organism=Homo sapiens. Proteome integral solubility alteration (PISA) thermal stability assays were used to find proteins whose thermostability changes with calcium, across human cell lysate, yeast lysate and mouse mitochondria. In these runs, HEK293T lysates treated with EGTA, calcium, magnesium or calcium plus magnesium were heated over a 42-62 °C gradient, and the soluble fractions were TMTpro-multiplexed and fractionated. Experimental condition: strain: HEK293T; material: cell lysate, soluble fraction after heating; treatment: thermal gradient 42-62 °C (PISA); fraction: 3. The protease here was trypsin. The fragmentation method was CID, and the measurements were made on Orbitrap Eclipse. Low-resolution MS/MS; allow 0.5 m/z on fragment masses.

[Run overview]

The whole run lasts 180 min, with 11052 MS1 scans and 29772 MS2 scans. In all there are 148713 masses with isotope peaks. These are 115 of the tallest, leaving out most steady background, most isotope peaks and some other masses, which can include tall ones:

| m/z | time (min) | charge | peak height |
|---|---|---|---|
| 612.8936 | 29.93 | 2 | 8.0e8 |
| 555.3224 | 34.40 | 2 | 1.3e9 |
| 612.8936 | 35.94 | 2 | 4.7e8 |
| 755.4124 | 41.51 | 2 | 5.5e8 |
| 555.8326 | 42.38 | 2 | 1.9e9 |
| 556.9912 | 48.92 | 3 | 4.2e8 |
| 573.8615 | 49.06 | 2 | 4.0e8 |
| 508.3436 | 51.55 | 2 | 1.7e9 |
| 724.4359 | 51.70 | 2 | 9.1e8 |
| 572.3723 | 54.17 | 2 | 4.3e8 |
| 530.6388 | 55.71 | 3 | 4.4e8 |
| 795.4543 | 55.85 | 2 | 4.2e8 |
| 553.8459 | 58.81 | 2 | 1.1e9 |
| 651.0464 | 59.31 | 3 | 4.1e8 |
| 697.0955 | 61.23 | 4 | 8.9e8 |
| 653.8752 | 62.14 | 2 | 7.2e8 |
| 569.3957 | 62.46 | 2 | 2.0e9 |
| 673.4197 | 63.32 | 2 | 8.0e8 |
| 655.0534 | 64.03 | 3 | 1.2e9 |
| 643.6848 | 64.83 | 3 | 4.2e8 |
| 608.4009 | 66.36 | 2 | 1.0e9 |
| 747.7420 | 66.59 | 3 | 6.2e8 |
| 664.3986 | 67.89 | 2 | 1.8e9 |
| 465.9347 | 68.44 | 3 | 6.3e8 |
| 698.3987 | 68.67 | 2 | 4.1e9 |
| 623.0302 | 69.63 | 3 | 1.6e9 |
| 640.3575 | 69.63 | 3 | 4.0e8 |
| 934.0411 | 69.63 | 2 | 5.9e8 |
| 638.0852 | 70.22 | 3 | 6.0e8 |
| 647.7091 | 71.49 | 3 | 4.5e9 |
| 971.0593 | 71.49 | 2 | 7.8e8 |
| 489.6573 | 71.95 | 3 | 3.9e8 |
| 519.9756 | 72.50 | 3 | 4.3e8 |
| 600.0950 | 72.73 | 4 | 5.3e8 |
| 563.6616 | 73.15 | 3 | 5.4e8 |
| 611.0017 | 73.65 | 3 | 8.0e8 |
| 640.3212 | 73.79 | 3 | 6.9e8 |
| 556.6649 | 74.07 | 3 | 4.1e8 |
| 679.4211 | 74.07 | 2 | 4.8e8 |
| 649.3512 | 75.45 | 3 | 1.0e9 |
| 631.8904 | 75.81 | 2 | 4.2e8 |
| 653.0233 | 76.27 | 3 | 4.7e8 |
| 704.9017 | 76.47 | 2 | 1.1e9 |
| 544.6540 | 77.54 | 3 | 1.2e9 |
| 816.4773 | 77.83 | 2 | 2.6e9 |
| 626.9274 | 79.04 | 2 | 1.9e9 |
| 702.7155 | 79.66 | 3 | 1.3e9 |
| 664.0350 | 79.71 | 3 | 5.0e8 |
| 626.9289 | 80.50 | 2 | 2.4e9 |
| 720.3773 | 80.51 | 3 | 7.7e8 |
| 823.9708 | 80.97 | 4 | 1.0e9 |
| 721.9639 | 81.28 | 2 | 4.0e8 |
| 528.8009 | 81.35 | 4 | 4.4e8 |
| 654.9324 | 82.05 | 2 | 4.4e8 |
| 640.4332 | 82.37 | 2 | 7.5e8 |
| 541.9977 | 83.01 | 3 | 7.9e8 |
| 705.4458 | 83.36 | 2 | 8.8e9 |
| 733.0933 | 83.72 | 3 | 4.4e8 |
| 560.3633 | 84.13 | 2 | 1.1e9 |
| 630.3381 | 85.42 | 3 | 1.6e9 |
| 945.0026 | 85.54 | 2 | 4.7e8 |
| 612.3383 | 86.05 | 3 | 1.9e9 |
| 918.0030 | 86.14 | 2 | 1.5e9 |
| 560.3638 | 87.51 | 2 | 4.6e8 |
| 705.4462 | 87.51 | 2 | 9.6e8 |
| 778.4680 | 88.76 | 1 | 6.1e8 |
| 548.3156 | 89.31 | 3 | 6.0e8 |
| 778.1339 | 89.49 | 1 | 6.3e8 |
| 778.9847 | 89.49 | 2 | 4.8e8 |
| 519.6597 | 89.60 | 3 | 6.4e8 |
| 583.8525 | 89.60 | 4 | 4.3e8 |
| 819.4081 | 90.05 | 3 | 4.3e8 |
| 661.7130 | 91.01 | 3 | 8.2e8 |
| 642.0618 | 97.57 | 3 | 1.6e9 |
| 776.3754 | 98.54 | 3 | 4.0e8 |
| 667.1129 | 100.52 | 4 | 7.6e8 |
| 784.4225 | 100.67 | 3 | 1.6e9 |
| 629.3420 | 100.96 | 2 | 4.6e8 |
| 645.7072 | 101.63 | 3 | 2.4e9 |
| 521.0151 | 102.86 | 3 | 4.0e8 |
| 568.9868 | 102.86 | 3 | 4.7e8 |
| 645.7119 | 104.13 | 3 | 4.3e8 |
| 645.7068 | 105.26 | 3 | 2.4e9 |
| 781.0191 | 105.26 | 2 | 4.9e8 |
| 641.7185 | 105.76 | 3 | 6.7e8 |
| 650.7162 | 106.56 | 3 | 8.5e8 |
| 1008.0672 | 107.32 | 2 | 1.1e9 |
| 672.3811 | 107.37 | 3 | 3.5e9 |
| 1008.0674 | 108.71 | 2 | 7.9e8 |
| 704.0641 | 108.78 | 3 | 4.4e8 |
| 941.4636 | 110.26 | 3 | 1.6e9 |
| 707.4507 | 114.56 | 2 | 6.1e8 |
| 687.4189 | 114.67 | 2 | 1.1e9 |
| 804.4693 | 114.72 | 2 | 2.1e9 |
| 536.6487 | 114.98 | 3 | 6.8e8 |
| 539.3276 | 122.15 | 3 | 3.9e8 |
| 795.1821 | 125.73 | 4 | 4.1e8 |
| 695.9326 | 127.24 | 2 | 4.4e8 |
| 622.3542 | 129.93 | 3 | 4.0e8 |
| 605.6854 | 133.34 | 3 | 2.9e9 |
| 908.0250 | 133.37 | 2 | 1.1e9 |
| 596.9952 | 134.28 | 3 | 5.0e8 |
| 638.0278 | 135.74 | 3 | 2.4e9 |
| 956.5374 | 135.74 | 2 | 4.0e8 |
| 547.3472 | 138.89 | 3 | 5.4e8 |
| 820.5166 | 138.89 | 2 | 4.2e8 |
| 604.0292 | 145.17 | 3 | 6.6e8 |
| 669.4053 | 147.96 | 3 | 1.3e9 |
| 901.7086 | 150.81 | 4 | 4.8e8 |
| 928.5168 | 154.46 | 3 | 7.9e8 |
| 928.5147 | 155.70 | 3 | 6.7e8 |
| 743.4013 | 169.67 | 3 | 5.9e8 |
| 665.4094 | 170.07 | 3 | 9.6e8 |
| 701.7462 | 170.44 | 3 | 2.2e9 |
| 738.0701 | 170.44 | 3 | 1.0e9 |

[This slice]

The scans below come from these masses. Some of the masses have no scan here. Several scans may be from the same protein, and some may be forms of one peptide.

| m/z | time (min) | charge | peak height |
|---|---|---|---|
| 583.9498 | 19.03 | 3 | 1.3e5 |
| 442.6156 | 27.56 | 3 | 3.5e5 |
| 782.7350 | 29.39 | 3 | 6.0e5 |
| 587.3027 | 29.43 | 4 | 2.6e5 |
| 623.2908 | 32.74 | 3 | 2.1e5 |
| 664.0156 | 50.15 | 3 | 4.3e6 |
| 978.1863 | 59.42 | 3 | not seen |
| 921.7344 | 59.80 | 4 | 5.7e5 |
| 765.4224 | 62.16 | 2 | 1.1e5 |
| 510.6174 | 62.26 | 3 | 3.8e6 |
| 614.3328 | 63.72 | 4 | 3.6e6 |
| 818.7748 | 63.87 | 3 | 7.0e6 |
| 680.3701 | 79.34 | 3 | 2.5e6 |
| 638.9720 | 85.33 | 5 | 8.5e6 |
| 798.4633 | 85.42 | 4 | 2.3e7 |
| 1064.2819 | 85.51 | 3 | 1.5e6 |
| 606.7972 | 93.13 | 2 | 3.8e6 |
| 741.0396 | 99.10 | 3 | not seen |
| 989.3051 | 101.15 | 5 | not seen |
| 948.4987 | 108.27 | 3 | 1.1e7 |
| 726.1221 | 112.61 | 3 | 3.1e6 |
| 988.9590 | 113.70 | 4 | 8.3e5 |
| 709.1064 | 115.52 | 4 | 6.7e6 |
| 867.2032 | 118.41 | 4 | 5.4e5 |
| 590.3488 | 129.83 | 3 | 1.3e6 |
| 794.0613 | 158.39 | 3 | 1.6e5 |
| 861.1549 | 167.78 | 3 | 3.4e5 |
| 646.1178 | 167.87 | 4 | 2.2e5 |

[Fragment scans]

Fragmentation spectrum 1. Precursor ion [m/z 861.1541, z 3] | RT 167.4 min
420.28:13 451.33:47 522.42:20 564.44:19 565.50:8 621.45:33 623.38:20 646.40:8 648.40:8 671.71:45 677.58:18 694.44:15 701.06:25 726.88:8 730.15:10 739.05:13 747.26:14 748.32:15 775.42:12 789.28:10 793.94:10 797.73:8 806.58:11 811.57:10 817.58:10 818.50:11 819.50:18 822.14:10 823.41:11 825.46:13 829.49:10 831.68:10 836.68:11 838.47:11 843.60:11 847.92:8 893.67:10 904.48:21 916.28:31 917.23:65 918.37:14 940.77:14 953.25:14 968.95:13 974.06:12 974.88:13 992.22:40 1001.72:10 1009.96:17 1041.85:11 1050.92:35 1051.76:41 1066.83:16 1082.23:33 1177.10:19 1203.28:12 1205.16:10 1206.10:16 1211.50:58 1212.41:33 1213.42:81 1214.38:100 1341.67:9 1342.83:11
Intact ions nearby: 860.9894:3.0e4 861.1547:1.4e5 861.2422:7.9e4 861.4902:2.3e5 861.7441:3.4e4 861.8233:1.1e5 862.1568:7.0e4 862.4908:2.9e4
Annotated peaks: {"451.33": "y1", "564.44": "y2", "677.58": "y3", "806.58": "y4", "847.92": "y11++", "904.48": "y12++", "968.95": "y13++", "420.28": "b1", "646.40": "b3", "775.42": "b4", "953.25": "b13++", "1009.96": "b14++", "565.50": "y2 iso1"}
Interpretation: [+304.2071]-DLLELSC[+57.0215]NELRQELLK[+304.2071]
Chance of being right: 99%
Protein: Cytospin-B (SPECC1, Q5M775)

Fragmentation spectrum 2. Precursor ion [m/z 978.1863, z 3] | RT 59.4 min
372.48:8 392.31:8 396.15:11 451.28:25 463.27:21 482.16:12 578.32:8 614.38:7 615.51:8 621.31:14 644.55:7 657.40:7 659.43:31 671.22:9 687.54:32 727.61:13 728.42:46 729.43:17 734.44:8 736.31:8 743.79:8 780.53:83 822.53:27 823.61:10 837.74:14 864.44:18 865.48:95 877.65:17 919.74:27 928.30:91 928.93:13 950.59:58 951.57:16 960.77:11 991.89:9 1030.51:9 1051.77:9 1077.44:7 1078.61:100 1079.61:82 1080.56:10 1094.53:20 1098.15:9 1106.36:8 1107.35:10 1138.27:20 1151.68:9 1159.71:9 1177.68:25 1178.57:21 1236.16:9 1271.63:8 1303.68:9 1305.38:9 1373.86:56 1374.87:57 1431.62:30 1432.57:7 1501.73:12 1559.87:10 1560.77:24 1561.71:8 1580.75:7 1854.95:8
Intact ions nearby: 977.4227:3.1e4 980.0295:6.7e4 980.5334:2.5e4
Annotated peaks: {"451.28": "y1", "614.38": "y2", "728.42": "y4", "1177.68": "y8", "1373.86": "y10", "687.54": "y10++", "1501.73": "y11", "1854.95": "y14", "928.30": "y14++", "991.89": "y15++", "1271.63": "y20++", "392.31": "b1", "463.27": "b2", "659.43": "b4", "822.53": "b5", "950.59": "b6", "1078.61": "b7", "1303.68": "b9", "1559.87": "b11", "780.53": "b11++", "1159.71": "y8-H2O", "729.43": "y4 iso1", "823.61": "b5 iso1", "951.57": "b6 iso1", "1079.61": "b7 iso1", "1178.57": "y8 iso1", "1374.87": "y10 iso1"}
Interpretation: [+304.2071]-SAPVYQQPQQQPVAQSYGGYK[+304.2071]
Chance of being right: 99%
Protein: LIM and SH3 domain protein 1 (LASP1, Q14847)

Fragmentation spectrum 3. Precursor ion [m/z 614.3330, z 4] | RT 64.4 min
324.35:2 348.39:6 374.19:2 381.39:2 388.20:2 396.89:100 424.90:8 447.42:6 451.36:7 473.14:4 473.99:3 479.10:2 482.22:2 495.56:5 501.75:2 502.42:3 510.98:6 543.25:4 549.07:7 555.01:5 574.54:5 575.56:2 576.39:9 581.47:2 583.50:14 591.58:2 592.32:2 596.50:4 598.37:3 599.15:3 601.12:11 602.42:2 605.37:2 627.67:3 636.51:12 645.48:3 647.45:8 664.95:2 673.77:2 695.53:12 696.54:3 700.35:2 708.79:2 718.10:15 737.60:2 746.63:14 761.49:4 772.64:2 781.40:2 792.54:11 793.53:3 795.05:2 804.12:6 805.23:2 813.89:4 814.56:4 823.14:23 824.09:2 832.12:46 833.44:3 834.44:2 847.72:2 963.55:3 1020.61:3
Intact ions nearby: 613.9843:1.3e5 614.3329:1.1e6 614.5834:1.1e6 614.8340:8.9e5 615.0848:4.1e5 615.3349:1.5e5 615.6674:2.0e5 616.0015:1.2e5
Annotated peaks: {"451.36": "y1", "598.37": "y2", "695.53": "y3", "792.54": "y4", "396.89": "y4++", "583.50": "y8++", "718.10": "y11++", "746.63": "y12++", "804.12": "y13++", "576.39": "b3", "647.45": "b4", "761.49": "b5", "424.90": "b6++", "963.55": "b7", "1020.61": "b8", "645.48": "b11++", "832.12": "b15++", "601.12": "b10-H2O++", "636.51": "b11-H2O++", "823.14": "b15-H2O++", "696.54": "y3 iso1", "793.53": "y4 iso1"}
Interpretation: [+304.2071]-ASIANSDGPTAGSQTPPFK[+304.2071]
Chance of being right: 99%
Protein: Phosphatase and actin regulator 2 (PHACTR2, O75167)

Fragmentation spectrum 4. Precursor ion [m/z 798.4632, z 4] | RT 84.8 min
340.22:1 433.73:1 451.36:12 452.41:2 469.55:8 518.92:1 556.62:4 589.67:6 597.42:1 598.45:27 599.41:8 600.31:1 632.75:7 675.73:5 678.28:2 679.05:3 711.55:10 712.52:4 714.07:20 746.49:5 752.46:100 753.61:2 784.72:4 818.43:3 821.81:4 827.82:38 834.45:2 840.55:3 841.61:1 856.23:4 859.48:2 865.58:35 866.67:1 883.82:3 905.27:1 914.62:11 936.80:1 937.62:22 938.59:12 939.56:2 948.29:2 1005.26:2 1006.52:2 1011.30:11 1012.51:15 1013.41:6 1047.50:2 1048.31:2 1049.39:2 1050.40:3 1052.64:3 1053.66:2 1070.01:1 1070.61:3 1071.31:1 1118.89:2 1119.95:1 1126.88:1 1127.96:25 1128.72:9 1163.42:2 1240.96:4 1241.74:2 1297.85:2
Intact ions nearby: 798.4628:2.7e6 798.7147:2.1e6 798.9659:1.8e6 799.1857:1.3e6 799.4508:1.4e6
Annotated peaks: {"451.36": "y1", "598.45": "y2", "711.55": "y3", "840.55": "y4", "937.62": "y5", "469.55": "y5++", "1052.64": "y6", "883.82": "b8++", "1012.51": "b10++", "1127.96": "b12++", "752.46": "b12+++", "1240.96": "b14++", "827.82": "b14+++", "865.58": "b15+++", "914.62": "b16+++", "1118.89": "b12-H2O++", "452.41": "y1 iso1", "599.41": "y2 iso1", "712.52": "y3 iso1", "841.61": "y4 iso1", "938.59": "y5 iso1", "1053.66": "y6 iso1"}
Interpretation: [+304.2071]-K[+304.2071]EGK[+304.2071]PTIVEEDDPELFK[+304.2071]
Chance of being right: 99%
Protein: DnaJ homolog subfamily C member 8 (DNAJC8, O75937)

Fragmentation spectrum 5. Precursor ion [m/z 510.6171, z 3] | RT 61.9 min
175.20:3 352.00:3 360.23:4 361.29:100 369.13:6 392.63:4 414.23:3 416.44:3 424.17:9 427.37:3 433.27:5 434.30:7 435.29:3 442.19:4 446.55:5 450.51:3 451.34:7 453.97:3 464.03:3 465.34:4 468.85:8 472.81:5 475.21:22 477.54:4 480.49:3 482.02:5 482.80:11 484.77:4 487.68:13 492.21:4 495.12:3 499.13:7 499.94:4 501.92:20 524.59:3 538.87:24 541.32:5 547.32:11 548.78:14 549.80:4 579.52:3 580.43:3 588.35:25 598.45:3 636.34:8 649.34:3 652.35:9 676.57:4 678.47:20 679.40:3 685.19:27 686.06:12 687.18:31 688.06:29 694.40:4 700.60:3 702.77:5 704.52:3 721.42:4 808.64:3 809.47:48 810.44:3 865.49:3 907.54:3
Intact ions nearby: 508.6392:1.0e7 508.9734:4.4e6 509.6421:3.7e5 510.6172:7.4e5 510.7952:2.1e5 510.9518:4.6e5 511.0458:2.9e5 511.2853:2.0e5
Annotated peaks: {"175.20": "y1", "721.42": "y5", "361.29": "y5++", "548.78": "y8++", "434.30": "b1", "547.32": "b2", "694.40": "b3", "809.47": "b4", "678.47": "b8++", "435.29": "b1 iso1", "810.44": "b4 iso1"}
Interpretation: [+304.2071]-ELFDYNLRR
Chance of being right: 98%
Protein: E3 ubiquitin-protein ligase UBR4 (UBR4, Q5T4S7)

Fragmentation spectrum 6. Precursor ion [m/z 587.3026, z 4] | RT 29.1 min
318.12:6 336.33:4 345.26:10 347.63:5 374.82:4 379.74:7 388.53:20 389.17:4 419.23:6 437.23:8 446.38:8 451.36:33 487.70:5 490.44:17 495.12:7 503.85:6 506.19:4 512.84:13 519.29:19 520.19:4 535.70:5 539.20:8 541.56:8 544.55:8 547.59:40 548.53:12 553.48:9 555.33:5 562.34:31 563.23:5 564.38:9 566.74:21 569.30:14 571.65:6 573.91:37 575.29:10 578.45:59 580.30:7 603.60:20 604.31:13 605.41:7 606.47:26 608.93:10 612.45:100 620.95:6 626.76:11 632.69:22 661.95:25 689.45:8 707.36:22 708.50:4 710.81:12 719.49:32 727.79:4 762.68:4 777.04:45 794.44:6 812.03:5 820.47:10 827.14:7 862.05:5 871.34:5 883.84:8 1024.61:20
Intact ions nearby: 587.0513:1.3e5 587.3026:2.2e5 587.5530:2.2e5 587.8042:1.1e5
Annotated peaks: {"451.36": "y1", "580.30": "y2", "490.44": "y5++", "612.45": "y7++", "661.95": "y8++", "719.49": "y9++", "777.04": "y10++", "820.47": "y11++", "547.59": "y11+++", "519.29": "b2", "606.47": "b3", "707.36": "b4", "794.44": "b5", "1024.61": "b7", "512.84": "b7++", "562.34": "b8++", "626.76": "b9++", "827.14": "b12++", "689.45": "b4-H2O", "553.48": "b8-H2O++", "578.45": "a3", "520.19": "b2 iso1", "708.50": "b4 iso1"}
Interpretation: [+304.2071]-TLSTSDDVEDRENEK[+304.2071]
Chance of being right: 99%
Protein: Exocyst complex component 4 (EXOC4, Q96A65)

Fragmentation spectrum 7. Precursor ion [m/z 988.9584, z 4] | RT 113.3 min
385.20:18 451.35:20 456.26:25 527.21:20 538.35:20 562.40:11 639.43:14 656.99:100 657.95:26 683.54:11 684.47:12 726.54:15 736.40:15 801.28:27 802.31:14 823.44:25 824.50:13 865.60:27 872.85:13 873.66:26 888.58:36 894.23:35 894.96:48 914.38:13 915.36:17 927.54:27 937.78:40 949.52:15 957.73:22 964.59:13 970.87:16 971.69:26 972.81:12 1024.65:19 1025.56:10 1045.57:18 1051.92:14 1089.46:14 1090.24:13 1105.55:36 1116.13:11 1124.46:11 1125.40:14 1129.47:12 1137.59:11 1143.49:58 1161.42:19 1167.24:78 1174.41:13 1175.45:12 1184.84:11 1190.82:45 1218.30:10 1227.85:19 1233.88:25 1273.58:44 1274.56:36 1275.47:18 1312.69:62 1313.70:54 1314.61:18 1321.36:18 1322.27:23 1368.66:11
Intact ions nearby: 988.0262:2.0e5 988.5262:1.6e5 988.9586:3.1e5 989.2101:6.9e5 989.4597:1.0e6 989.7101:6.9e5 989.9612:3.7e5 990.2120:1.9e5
Annotated peaks: {"451.35": "y1", "538.35": "y2", "639.43": "y3", "1312.69": "y9", "656.99": "y9++", "937.78": "y11++", "1024.65": "y13++", "1124.46": "y15++", "894.23": "y19+++", "385.20": "b4", "456.26": "b5", "527.21": "b6", "801.28": "b8", "914.38": "b9", "1273.58": "b12", "1321.36": "b22++", "1045.57": "b10 or y23-H2O+++", "802.31": "b8 iso1", "1274.56": "b12 iso1", "1313.70": "y9 iso1"}
Interpretation: [+42.0106]-AAAEAANC[+57.0215]IMEVSC[+57.0215]GQAESSEK[+304.2071]PNAEDM[+15.9949]TSK[+304.2071]
Chance of being right: 99%
Protein: a variant or close relative of Protein arginine N-methyltransferase 1 (PRMT1, Q99873)

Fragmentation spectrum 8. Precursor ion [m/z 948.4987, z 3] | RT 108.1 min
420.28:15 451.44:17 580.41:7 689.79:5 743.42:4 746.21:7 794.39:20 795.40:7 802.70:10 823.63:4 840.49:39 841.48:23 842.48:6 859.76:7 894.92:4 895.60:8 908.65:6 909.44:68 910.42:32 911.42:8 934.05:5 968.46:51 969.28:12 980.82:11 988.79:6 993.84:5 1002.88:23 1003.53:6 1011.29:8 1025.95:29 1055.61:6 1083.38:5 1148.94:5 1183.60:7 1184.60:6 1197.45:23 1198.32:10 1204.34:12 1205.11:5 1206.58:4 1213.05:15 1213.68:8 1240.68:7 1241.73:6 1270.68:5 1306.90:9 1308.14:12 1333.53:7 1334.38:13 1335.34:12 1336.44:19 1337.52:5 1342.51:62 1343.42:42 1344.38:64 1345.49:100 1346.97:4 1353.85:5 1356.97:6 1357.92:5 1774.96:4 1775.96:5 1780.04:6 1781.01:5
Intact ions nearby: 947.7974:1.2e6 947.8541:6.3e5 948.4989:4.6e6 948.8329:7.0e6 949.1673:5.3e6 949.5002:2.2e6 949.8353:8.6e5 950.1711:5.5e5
Annotated peaks: {"451.44": "y1", "580.41": "y2", "743.42": "y3", "840.49": "y4", "1055.61": "y6", "1183.60": "y8", "1240.68": "y9", "1353.85": "y10", "968.46": "y15++", "1025.95": "y16++", "1083.38": "y17++", "1213.05": "y19++", "420.28": "b1", "794.39": "b4", "909.44": "b5", "746.21": "b10++", "802.70": "b11++", "859.76": "b13++", "894.92": "b14++", "1002.88": "b16++", "1197.45": "b19++", "795.40": "b4 iso1", "841.48": "y4 iso1", "910.42": "b5 iso1", "1184.60": "y8 iso1", "1241.73": "y9 iso1"}
Interpretation: [+304.2071]-DQMDDLRAQILGGANTPYEK[+304.2071]
Chance of being right: 99%
Protein: Ubiquitin-conjugating enzyme E2 T (UBE2T, Q9NPD8)

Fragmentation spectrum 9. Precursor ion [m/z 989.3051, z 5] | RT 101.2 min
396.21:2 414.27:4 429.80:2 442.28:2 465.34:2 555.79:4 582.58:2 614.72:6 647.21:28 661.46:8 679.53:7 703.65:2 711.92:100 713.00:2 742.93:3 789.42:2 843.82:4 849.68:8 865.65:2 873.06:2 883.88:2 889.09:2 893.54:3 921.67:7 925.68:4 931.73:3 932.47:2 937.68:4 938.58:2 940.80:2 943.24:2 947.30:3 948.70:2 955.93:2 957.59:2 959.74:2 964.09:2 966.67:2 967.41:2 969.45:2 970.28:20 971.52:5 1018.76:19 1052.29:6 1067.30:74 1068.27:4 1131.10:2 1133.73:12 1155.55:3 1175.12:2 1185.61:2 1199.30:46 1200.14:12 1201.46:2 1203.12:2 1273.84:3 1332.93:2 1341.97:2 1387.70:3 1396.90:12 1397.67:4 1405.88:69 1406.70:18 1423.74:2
Annotated peaks: {"442.28": "y2++", "661.46": "y6++", "873.06": "y9++", "921.67": "y10++", "970.28": "y11++", "1067.30": "y13++", "647.21": "b4", "1387.70": "b11", "1052.29": "b18++", "1133.73": "b19++", "1199.30": "b20++", "1341.97": "b23++", "1405.88": "b24++", "865.65": "y2-H2O", "1396.90": "b24-H2O++", "1018.76": "y12++ or y21+++"}
Interpretation: [+304.2071]-AAEAAASAYYNPGNPHNVYMPTSQPPPPPYYPPEDK[+304.2071]K[+304.2071]
Chance of being right: 99%
Protein: WW domain-binding protein 2 (WBP2, Q969T9)

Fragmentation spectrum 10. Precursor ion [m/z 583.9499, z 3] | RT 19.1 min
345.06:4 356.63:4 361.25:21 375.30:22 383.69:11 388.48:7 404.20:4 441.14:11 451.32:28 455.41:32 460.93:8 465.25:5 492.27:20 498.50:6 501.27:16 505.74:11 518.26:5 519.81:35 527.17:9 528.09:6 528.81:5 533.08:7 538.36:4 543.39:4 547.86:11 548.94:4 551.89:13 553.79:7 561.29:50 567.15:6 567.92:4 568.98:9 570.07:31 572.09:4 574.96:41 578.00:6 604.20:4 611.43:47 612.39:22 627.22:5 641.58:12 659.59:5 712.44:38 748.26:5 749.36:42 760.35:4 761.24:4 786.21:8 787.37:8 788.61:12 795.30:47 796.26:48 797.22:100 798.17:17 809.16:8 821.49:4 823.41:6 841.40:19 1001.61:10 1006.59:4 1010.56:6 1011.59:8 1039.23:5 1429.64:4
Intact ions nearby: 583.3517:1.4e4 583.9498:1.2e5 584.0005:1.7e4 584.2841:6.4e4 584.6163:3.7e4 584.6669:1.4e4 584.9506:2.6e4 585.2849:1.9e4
Annotated peaks: {"451.32": "y1", "611.43": "y2", "712.44": "y3", "356.63": "y3++", "841.40": "y4", "1001.61": "y5", "501.27": "y5++", "570.07": "y6++", "465.25": "b1", "749.36": "b3", "375.30": "b3++", "455.41": "b4++", "519.81": "b5++", "823.41": "y4-H2O", "492.27": "y5-H2O++", "578.00": "precursor-H2O+++"}
Interpretation: [+304.2071]-C[+57.0215]FHC[+57.0215]ETC[+57.0215]K[+304.2071]
Chance of being right: 99%
Protein: LIM and SH3 domain protein 1 (LASP1, Q14847)

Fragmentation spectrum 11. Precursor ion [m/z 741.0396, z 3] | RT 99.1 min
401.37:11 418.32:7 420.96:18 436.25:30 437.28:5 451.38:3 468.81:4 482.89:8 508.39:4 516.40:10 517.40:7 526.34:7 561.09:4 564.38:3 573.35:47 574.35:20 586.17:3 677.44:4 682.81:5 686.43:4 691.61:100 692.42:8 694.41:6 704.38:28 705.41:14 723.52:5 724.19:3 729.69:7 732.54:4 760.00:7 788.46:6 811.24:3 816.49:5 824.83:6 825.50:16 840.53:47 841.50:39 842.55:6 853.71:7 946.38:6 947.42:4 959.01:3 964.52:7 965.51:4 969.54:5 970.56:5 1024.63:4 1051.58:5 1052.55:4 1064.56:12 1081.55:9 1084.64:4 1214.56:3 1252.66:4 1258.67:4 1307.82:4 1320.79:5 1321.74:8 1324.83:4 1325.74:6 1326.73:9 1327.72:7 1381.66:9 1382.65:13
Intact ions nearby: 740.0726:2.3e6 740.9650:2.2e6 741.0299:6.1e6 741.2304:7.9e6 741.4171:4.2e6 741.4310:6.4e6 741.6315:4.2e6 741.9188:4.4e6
Annotated peaks: {"516.40": "y4", "573.35": "y5", "840.53": "y8", "420.96": "y8++", "969.54": "y9", "436.25": "b1", "704.38": "b4", "964.52": "b6", "482.89": "b6++", "1051.58": "b7", "1252.66": "b9", "1381.66": "b10", "691.61": "b10++", "401.37": "b5++ or y3-H2O", "437.28": "b1 iso1", "574.35": "y5 iso1", "705.41": "b4 iso1", "965.51": "b6 iso1", "1052.55": "b7 iso1"}
Interpretation: [+304.2071]-MPGNPYSSNEPGIGPLMR
Chance of being right: 99%
Protein: E3 ubiquitin-protein ligase UBR4 (UBR4, Q5T4S7)

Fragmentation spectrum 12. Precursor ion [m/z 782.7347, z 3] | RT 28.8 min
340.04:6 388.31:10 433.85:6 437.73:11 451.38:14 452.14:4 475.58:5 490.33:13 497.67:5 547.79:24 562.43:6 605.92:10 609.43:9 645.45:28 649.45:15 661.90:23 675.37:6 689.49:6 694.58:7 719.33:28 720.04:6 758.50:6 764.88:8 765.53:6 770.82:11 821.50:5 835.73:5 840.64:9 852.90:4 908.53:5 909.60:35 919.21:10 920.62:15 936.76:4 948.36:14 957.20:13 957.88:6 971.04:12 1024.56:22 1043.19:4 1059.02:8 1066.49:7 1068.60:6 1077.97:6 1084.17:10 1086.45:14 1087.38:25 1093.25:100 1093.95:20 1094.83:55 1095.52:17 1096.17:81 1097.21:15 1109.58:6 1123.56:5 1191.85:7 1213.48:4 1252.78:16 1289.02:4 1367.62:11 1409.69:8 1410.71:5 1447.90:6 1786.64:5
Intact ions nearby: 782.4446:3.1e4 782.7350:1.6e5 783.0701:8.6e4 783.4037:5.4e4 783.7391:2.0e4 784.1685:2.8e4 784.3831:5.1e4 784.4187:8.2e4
The same neutral mass as scan 6, at another charge and at about the same time. Recurring here: that scan's b7, y1, y5++, y8++ and y9++.
Annotated peaks: {"451.38": "y1", "694.58": "y3", "490.33": "y5++", "1094.83": "y6", "661.90": "y8++", "719.33": "y9++", "971.04": "y14++", "909.60": "b6", "1024.56": "b7", "1123.56": "b8", "1252.78": "b9", "1367.62": "b10", "948.36": "b14++", "689.49": "b4-H2O", "675.37": "b10-H2O++"}
Interpretation: [+304.2071]-TLSTSDDVEDRENEK[+304.2071]
Chance of being right: 99%
Protein: Exocyst complex component 4 (EXOC4, Q96A65)

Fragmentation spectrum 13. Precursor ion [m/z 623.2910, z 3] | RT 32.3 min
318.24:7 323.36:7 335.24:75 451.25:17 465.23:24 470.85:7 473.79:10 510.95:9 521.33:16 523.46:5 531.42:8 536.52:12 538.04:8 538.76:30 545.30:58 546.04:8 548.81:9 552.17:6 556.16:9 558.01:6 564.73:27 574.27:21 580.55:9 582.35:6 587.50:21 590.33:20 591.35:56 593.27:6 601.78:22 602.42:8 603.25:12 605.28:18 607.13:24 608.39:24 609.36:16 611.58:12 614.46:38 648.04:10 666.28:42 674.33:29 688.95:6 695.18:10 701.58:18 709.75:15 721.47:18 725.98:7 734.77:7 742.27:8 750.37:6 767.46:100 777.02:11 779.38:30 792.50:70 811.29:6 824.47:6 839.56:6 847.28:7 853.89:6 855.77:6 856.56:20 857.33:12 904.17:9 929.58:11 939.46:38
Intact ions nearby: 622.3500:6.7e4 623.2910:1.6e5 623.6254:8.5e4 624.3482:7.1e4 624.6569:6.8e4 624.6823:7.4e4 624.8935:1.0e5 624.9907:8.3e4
Annotated peaks: {"335.24": "y2", "666.28": "y5", "779.38": "y6", "939.46": "y7", "538.76": "y8++", "574.27": "y9++", "674.33": "y11++", "521.33": "b2", "608.39": "b3", "721.47": "b4", "792.50": "b5", "929.58": "b6", "465.23": "b6++", "545.30": "b7++", "601.78": "b8++", "767.46": "b11++", "318.24": "y2-NH3", "590.33": "b3-H2O", "536.52": "b7-H2O++"}
Interpretation: [+304.2071]-TDSLAHC[+57.0215]ISEDC[+57.0215]R
Chance of being right: 99%
Protein: ADP-ribose glycohydrolase OARD1 (OARD1, Q9Y530)

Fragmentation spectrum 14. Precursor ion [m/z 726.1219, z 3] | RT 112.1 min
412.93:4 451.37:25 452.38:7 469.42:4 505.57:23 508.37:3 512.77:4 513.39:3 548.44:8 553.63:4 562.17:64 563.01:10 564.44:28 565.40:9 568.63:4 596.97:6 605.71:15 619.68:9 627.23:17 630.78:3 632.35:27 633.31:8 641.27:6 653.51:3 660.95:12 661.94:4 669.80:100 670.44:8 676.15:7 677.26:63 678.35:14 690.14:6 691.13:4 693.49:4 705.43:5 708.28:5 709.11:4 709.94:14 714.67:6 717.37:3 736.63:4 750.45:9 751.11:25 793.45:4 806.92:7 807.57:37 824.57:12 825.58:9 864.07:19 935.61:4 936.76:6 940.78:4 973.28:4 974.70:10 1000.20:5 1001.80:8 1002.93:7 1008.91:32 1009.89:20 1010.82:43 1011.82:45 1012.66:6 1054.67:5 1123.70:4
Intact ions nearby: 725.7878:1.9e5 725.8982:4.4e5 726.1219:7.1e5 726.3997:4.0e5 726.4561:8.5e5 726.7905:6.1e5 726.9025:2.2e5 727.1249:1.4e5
Annotated peaks: {"451.37": "y1", "564.44": "y2", "1123.70": "b5", "562.17": "b5++", "619.68": "b6++", "750.45": "b8++", "677.26": "y9++ or b7++", "824.57": "y4 or b2", "452.38": "y1 iso1", "565.40": "y2 iso1"}
Interpretation: [+304.2071]-SK[+304.2071]ISVNDFIIK[+304.2071]
Chance of being right: 99%
Protein: Dihydrolipoyllysine-residue acetyltransferase component of pyruvate dehydrogenase complex, mitochondrial (DLAT, P10515)

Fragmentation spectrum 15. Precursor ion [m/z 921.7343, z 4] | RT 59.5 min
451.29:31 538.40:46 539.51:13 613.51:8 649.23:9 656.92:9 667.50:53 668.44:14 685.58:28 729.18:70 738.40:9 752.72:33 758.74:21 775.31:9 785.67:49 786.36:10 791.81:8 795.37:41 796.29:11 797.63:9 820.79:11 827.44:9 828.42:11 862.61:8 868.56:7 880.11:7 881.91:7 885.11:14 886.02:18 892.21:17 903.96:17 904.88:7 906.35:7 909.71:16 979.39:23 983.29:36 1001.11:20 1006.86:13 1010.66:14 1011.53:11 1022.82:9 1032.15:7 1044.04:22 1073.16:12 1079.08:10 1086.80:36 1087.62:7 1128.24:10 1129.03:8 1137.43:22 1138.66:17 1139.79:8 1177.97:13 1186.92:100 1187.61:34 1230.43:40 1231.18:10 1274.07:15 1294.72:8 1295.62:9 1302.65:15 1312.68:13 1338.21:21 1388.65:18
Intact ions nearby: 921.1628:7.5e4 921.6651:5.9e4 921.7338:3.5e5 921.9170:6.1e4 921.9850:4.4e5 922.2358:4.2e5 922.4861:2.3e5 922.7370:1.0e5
Annotated peaks: {"451.29": "y1", "538.40": "y2", "667.50": "y3", "738.40": "y4", "795.37": "y5", "909.71": "y6", "1010.66": "y7", "613.51": "y10++", "1312.68": "y11", "656.92": "y11++", "685.58": "b6++", "729.18": "b7++", "885.11": "b10++", "1022.82": "b13++", "1086.80": "b14++", "1137.43": "b15++", "1186.92": "b16++", "1230.43": "b17++", "1274.07": "b18++", "1302.65": "b19++", "1388.65": "b21++", "1294.72": "y11-H2O", "1128.24": "b15-H2O++", "979.39": "b12++ or b3", "539.51": "y2 iso1", "668.44": "y3 iso1", "796.29": "y5 iso1", "1011.53": "y7 iso1"}
Interpretation: [+304.2071]-IK[+304.2071]ENEFSPTNSTSQTVSSGATNGAESK[+304.2071]
Chance of being right: 99%
Protein: Adenomatous polyposis coli protein (APC, P25054)

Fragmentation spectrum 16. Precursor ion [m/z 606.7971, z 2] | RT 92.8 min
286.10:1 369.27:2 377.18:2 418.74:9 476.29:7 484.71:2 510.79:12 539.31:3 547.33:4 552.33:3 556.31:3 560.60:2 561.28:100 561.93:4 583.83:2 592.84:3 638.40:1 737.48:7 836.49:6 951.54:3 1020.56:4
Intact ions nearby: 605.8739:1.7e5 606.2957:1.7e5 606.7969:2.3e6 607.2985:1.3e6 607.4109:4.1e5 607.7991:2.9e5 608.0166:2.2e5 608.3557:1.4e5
Annotated peaks: no assignments
Interpretation: unknown

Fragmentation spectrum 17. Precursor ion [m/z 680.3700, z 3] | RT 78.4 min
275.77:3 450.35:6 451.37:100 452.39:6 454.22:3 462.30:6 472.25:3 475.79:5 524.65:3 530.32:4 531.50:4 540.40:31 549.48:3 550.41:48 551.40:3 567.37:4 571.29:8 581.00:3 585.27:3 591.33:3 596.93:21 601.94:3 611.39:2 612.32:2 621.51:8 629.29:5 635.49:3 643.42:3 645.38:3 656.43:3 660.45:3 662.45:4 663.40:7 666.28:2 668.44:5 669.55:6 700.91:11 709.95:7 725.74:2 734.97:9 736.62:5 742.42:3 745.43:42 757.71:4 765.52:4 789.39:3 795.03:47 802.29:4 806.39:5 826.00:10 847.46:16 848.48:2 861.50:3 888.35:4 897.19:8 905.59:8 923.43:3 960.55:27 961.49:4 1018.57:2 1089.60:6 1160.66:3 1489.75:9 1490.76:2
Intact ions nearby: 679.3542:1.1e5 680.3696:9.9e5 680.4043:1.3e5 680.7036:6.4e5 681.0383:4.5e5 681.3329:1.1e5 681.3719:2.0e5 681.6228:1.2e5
Annotated peaks: {"451.37": "y1", "550.41": "y2", "275.77": "y2++", "475.79": "y6++", "1089.60": "b8", "1489.75": "b12", "745.43": "b12++", "660.45": "b3-H2O", "551.40": "y2 iso1", "1490.76": "b12 iso1"}
Interpretation: [+304.2071]-M[+15.9949]EPPEGAGTGEIVK[+304.2071]
Chance of being right: 99%
Protein: Dysbindin domain-containing protein 1 (DBNDD1, Q9H9R9)

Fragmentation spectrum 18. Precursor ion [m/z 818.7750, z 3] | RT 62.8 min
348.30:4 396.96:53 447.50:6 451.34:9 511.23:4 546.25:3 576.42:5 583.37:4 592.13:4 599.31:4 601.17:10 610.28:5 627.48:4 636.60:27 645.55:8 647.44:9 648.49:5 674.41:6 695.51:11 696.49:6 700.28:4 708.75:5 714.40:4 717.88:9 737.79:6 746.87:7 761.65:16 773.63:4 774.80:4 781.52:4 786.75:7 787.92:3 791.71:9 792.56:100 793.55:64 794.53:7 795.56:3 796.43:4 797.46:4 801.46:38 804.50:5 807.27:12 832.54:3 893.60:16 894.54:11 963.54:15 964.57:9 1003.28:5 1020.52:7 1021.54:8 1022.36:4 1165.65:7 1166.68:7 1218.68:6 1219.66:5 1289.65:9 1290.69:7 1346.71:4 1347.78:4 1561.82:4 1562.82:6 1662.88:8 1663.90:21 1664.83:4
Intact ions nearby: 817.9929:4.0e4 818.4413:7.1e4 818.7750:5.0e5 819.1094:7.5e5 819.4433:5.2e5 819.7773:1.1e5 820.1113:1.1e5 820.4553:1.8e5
Same neutral mass as scan 3, at another charge, but 2 min earlier. Recurring here: that scan's b7, b8, b11++, y1, y3, y4, y4++ and y8++.
Annotated peaks: {"451.34": "y1", "695.51": "y3", "792.56": "y4", "396.96": "y4++", "893.60": "y5", "447.50": "y5++", "1021.54": "y6", "1165.65": "y8", "583.37": "y8++", "576.42": "b3", "647.44": "b4", "761.65": "b5", "963.54": "b7", "1020.52": "b8", "1218.68": "b10", "1289.65": "b11", "645.55": "b11++", "1346.71": "b12", "1561.82": "b14", "781.52": "b14++", "1662.88": "b15", "601.17": "b10-H2O++", "636.60": "b11-H2O++", "648.49": "b4 iso1", "696.49": "y3 iso1", "793.55": "y4 iso1", "894.54": "y5 iso1", "964.57": "b7 iso1", "1022.36": "y6 iso1", "1290.69": "b11 iso1"}
Interpretation: [+304.2071]-ASIANSDGPTAGSQTPPFK[+304.2071]
Chance of being right: 99%
Protein: Phosphatase and actin regulator 2 (PHACTR2, O75167)

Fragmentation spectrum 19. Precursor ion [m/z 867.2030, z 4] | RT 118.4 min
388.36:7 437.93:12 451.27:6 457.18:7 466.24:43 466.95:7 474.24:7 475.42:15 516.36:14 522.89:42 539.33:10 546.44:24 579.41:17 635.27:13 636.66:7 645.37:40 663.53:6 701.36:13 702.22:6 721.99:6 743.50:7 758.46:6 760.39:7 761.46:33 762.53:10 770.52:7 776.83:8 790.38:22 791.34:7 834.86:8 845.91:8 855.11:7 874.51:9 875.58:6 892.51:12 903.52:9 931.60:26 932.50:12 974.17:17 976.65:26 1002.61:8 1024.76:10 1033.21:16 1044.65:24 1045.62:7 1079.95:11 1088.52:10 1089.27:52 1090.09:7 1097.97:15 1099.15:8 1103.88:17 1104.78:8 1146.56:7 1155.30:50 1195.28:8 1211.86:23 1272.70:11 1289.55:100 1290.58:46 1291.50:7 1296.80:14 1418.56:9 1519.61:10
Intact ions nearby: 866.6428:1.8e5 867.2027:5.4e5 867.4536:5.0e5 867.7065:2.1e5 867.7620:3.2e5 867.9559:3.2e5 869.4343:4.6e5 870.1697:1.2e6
Annotated peaks: {"635.27": "y4", "892.51": "y6", "539.33": "y8++", "1289.55": "y10", "645.37": "y10++", "1418.56": "y11", "1519.61": "y12", "760.39": "y12++", "976.65": "y13++", "1033.21": "y14++", "1155.30": "y16++", "770.52": "y16+++", "1211.86": "y17++", "845.91": "y18+++", "1296.80": "y19++", "475.42": "b2", "546.44": "b3", "761.46": "b5", "874.51": "b6", "931.60": "b7", "466.24": "b7++", "1044.65": "b8", "522.89": "b8++", "579.41": "b9++", "1272.70": "b10", "974.17": "b13++", "1024.76": "b14++", "1089.27": "b15++", "1195.28": "b17++", "743.50": "b5-H2O", "437.93": "b6++ or y6-H2O++", "1097.97": "y15++ or b24+++", "762.53": "b5 iso1", "875.58": "b6 iso1", "932.50": "b7 iso1", "1045.62": "b8 iso1", "1290.58": "y10 iso1"}
Interpretation: [+304.2071]-AVASQLGLLDEIK[+304.2071]TEPDNAQEYC[+57.0215]HR
Chance of being right: 99%
Protein: Zinc finger MYM-type protein 1 (ZMYM1, Q5SVZ6)

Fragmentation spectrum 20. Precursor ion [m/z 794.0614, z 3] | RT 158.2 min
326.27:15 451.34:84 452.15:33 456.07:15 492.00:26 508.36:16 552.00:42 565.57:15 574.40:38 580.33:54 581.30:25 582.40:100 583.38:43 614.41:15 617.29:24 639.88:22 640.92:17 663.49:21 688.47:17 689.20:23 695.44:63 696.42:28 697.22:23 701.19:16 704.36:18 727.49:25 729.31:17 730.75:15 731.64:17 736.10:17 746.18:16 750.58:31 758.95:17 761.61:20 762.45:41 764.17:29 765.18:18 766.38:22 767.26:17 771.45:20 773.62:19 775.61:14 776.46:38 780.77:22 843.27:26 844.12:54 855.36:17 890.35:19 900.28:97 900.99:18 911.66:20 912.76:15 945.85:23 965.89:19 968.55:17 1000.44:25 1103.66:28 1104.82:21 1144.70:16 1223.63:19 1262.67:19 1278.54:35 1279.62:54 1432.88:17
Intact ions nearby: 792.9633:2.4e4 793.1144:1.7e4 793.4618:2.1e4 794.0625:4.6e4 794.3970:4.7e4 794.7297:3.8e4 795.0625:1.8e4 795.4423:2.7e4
Annotated peaks: {"451.34": "y1", "582.40": "y2", "695.44": "y3", "552.00": "y6++", "617.29": "y7++", "766.38": "b4", "1000.44": "b6", "574.40": "b7++", "1278.54": "b8", "639.88": "b8++", "688.47": "b9++", "843.27": "b11++", "900.28": "b12++", "965.89": "b13++", "452.15": "y1 iso1", "583.38": "y2 iso1", "696.42": "y3 iso1"}
Interpretation: [+304.2071]-DAM[+15.9949]QSFM[+15.9949]MPFYLMK[+304.2071]
Chance of being right: 95%
Protein: WW domain-binding protein 2 (WBP2, Q969T9)

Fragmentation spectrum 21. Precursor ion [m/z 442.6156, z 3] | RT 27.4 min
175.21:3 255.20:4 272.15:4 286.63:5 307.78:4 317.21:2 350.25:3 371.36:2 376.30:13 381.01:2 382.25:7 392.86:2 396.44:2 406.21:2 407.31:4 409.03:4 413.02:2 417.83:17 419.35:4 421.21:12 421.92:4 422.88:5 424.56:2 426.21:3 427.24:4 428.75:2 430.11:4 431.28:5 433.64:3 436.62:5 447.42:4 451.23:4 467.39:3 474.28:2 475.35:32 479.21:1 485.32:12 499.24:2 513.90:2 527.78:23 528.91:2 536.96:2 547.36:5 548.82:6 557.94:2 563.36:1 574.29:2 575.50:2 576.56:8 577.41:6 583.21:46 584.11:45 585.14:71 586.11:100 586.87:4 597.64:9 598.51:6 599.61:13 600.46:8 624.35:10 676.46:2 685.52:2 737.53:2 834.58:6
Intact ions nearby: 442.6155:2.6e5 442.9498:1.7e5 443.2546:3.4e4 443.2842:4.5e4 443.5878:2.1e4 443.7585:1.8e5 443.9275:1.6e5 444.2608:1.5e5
Annotated peaks: {"175.21": "y1", "272.15": "y2", "485.32": "y4", "376.30": "b1", "475.35": "b2", "685.52": "b4", "421.21": "b5++", "527.78": "b7++", "576.56": "b8++", "255.20": "y2-NH3", "624.35": "y5-NH3", "447.42": "a2"}
Interpretation: [+304.2071]-AVPIRVNPR
Chance of being right: 99%
Protein: DNA replication licensing factor MCM4 (MCM4, P33991)

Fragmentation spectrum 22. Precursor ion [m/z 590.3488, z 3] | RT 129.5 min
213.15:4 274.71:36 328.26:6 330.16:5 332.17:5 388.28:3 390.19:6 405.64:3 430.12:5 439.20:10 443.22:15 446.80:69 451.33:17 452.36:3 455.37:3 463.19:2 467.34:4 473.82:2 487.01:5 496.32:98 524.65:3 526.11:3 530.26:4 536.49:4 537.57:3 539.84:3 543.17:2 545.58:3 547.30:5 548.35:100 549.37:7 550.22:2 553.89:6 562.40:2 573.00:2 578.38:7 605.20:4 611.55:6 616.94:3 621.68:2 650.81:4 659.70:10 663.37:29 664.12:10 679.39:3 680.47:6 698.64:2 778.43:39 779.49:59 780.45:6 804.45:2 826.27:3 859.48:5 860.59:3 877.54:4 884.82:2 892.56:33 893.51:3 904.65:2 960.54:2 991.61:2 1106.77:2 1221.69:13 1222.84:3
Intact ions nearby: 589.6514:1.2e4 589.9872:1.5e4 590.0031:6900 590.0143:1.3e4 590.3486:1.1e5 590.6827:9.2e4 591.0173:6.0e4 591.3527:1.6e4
Annotated peaks: {"451.33": "y1", "548.35": "y2", "274.71": "y2++", "663.37": "y3", "778.43": "y4", "877.54": "y5", "439.20": "y5++", "680.47": "b3", "779.49": "b4", "892.56": "b5", "446.80": "b5++", "991.61": "b6", "1106.77": "b7", "553.89": "b7++", "1221.69": "b8", "611.55": "b8++", "659.70": "b9++", "859.48": "y5-H2O", "452.36": "y1 iso1", "549.37": "y2 iso1", "780.45": "b4 iso1", "860.59": "y5-H2O iso1", "893.51": "b5 iso1", "1222.84": "b8 iso1"}
Interpretation: [+304.2071]-DLFVIVDDPK[+304.2071]
Chance of being right: 99%
Protein: Sorting nexin-30 (SNX30, Q5VWJ9)

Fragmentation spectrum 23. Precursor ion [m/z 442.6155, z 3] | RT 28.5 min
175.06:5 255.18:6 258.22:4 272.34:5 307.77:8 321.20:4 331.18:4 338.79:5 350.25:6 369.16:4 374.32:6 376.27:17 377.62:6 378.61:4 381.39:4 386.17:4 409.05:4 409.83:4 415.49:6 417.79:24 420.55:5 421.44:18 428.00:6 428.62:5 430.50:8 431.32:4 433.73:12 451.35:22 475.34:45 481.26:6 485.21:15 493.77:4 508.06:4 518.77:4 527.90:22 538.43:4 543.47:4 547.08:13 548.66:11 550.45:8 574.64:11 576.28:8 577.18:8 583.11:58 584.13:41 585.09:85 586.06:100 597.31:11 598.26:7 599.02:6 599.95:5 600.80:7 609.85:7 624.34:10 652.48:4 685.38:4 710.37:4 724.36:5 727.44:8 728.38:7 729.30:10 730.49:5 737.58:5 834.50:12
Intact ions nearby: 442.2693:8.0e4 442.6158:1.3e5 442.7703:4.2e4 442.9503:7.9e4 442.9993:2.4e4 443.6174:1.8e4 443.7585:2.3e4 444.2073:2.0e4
Same precursor as scan 21. The peaks in common include that scan's b1, b2, b4, b5++, b7++, b8++, y1 and y4.
Annotated peaks: {"175.06": "y1", "386.17": "y3", "485.21": "y4", "321.20": "y5++", "376.27": "b1", "475.34": "b2", "685.38": "b4", "421.44": "b5++", "527.90": "b7++", "576.28": "b8++", "624.34": "y5-NH3", "834.50": "y7-NH3"}
Interpretation: [+304.2071]-AVPIRVNPR
Chance of being right: 99%
Protein: DNA replication licensing factor MCM4 (MCM4, P33991)

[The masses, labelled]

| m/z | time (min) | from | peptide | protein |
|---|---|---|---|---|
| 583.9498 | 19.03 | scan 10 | [+304.2071]-C[+57.0215]FHC[+57.0215]ETC[+57.0215]K[+304.2071] | LASP1 |
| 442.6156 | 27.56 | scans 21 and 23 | [+304.2071]-AVPIRVNPR | MCM4 |
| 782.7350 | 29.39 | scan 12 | [+304.2071]-TLSTSDDVEDRENEK[+304.2071] | EXOC4 |
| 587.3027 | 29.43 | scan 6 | [+304.2071]-TLSTSDDVEDRENEK[+304.2071] | EXOC4 |
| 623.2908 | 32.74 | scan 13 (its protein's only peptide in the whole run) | [+304.2071]-TDSLAHC[+57.0215]ISEDC[+57.0215]R | OARD1 (rests on one peptide) |
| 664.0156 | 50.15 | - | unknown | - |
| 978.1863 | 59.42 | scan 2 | [+304.2071]-SAPVYQQPQQQPVAQSYGGYK[+304.2071] | LASP1 |
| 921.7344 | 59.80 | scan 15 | [+304.2071]-IK[+304.2071]ENEFSPTNSTSQTVSSGATNGAESK[+304.2071] | APC |
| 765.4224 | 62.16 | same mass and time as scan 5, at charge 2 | [+304.2071]-ELFDYNLRR | UBR4 |
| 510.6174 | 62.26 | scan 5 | [+304.2071]-ELFDYNLRR | UBR4 |
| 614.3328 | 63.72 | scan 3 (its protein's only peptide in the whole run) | [+304.2071]-ASIANSDGPTAGSQTPPFK[+304.2071] | PHACTR2 (rests on one peptide) |
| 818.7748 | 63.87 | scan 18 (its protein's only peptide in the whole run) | [+304.2071]-ASIANSDGPTAGSQTPPFK[+304.2071] | PHACTR2 (rests on one peptide) |
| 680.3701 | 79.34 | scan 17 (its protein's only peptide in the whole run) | [+304.2071]-M[+15.9949]EPPEGAGTGEIVK[+304.2071] | DBNDD1 (rests on one peptide) |
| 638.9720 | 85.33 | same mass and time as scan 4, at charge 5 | [+304.2071]-K[+304.2071]EGK[+304.2071]PTIVEEDDPELFK[+304.2071] | DNAJC8 |
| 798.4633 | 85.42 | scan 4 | [+304.2071]-K[+304.2071]EGK[+304.2071]PTIVEEDDPELFK[+304.2071] | DNAJC8 |
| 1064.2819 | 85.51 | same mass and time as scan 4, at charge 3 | [+304.2071]-K[+304.2071]EGK[+304.2071]PTIVEEDDPELFK[+304.2071] | DNAJC8 |
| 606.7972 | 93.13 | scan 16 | unknown | - |
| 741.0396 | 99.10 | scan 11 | [+304.2071]-MPGNPYSSNEPGIGPLMR | UBR4 |
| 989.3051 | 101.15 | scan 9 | [+304.2071]-AAEAAASAYYNPGNPHNVYMPTSQPPPPPYYPPEDK[+304.2071]K[+304.2071] | WBP2 |
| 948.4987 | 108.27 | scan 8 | [+304.2071]-DQMDDLRAQILGGANTPYEK[+304.2071] | UBE2T |
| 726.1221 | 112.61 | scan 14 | [+304.2071]-SK[+304.2071]ISVNDFIIK[+304.2071] | DLAT |
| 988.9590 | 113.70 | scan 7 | [+42.0106]-AAAEAANC[+57.0215]IMEVSC[+57.0215]GQAESSEK[+304.2071]PNAEDM[+15.9949]TSK[+304.2071] | a variant or close relative of PRMT1 |
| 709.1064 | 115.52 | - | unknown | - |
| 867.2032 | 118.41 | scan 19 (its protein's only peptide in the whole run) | [+304.2071]-AVASQLGLLDEIK[+304.2071]TEPDNAQEYC[+57.0215]HR | ZMYM1 (rests on one peptide) |
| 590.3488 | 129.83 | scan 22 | [+304.2071]-DLFVIVDDPK[+304.2071] | SNX30 |
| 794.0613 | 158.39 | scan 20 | [+304.2071]-DAM[+15.9949]QSFM[+15.9949]MPFYLMK[+304.2071] | WBP2 |
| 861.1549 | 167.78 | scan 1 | [+304.2071]-DLLELSC[+57.0215]NELRQELLK[+304.2071] | SPECC1 |
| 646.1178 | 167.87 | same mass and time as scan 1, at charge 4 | [+304.2071]-DLLELSC[+57.0215]NELRQELLK[+304.2071] | SPECC1 |

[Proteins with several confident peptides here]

- Scans 2 and 10: 2 peptides of LIM and SH3 domain protein 1 (LASP1, Q14847). These scans cover residues 29-36 and 167-187 of its 261 residues.
- Scans 5 and 11: 2 peptides of E3 ubiquitin-protein ligase UBR4 (UBR4, Q5T4S7). These scans cover residues 3908-3916 and 4367-4384 of its 5183 residues.
- Scans 9 and 20: 2 peptides of WW domain-binding protein 2 (WBP2, Q969T9). These scans cover residues 65-78 and 223-259 of its 261 residues.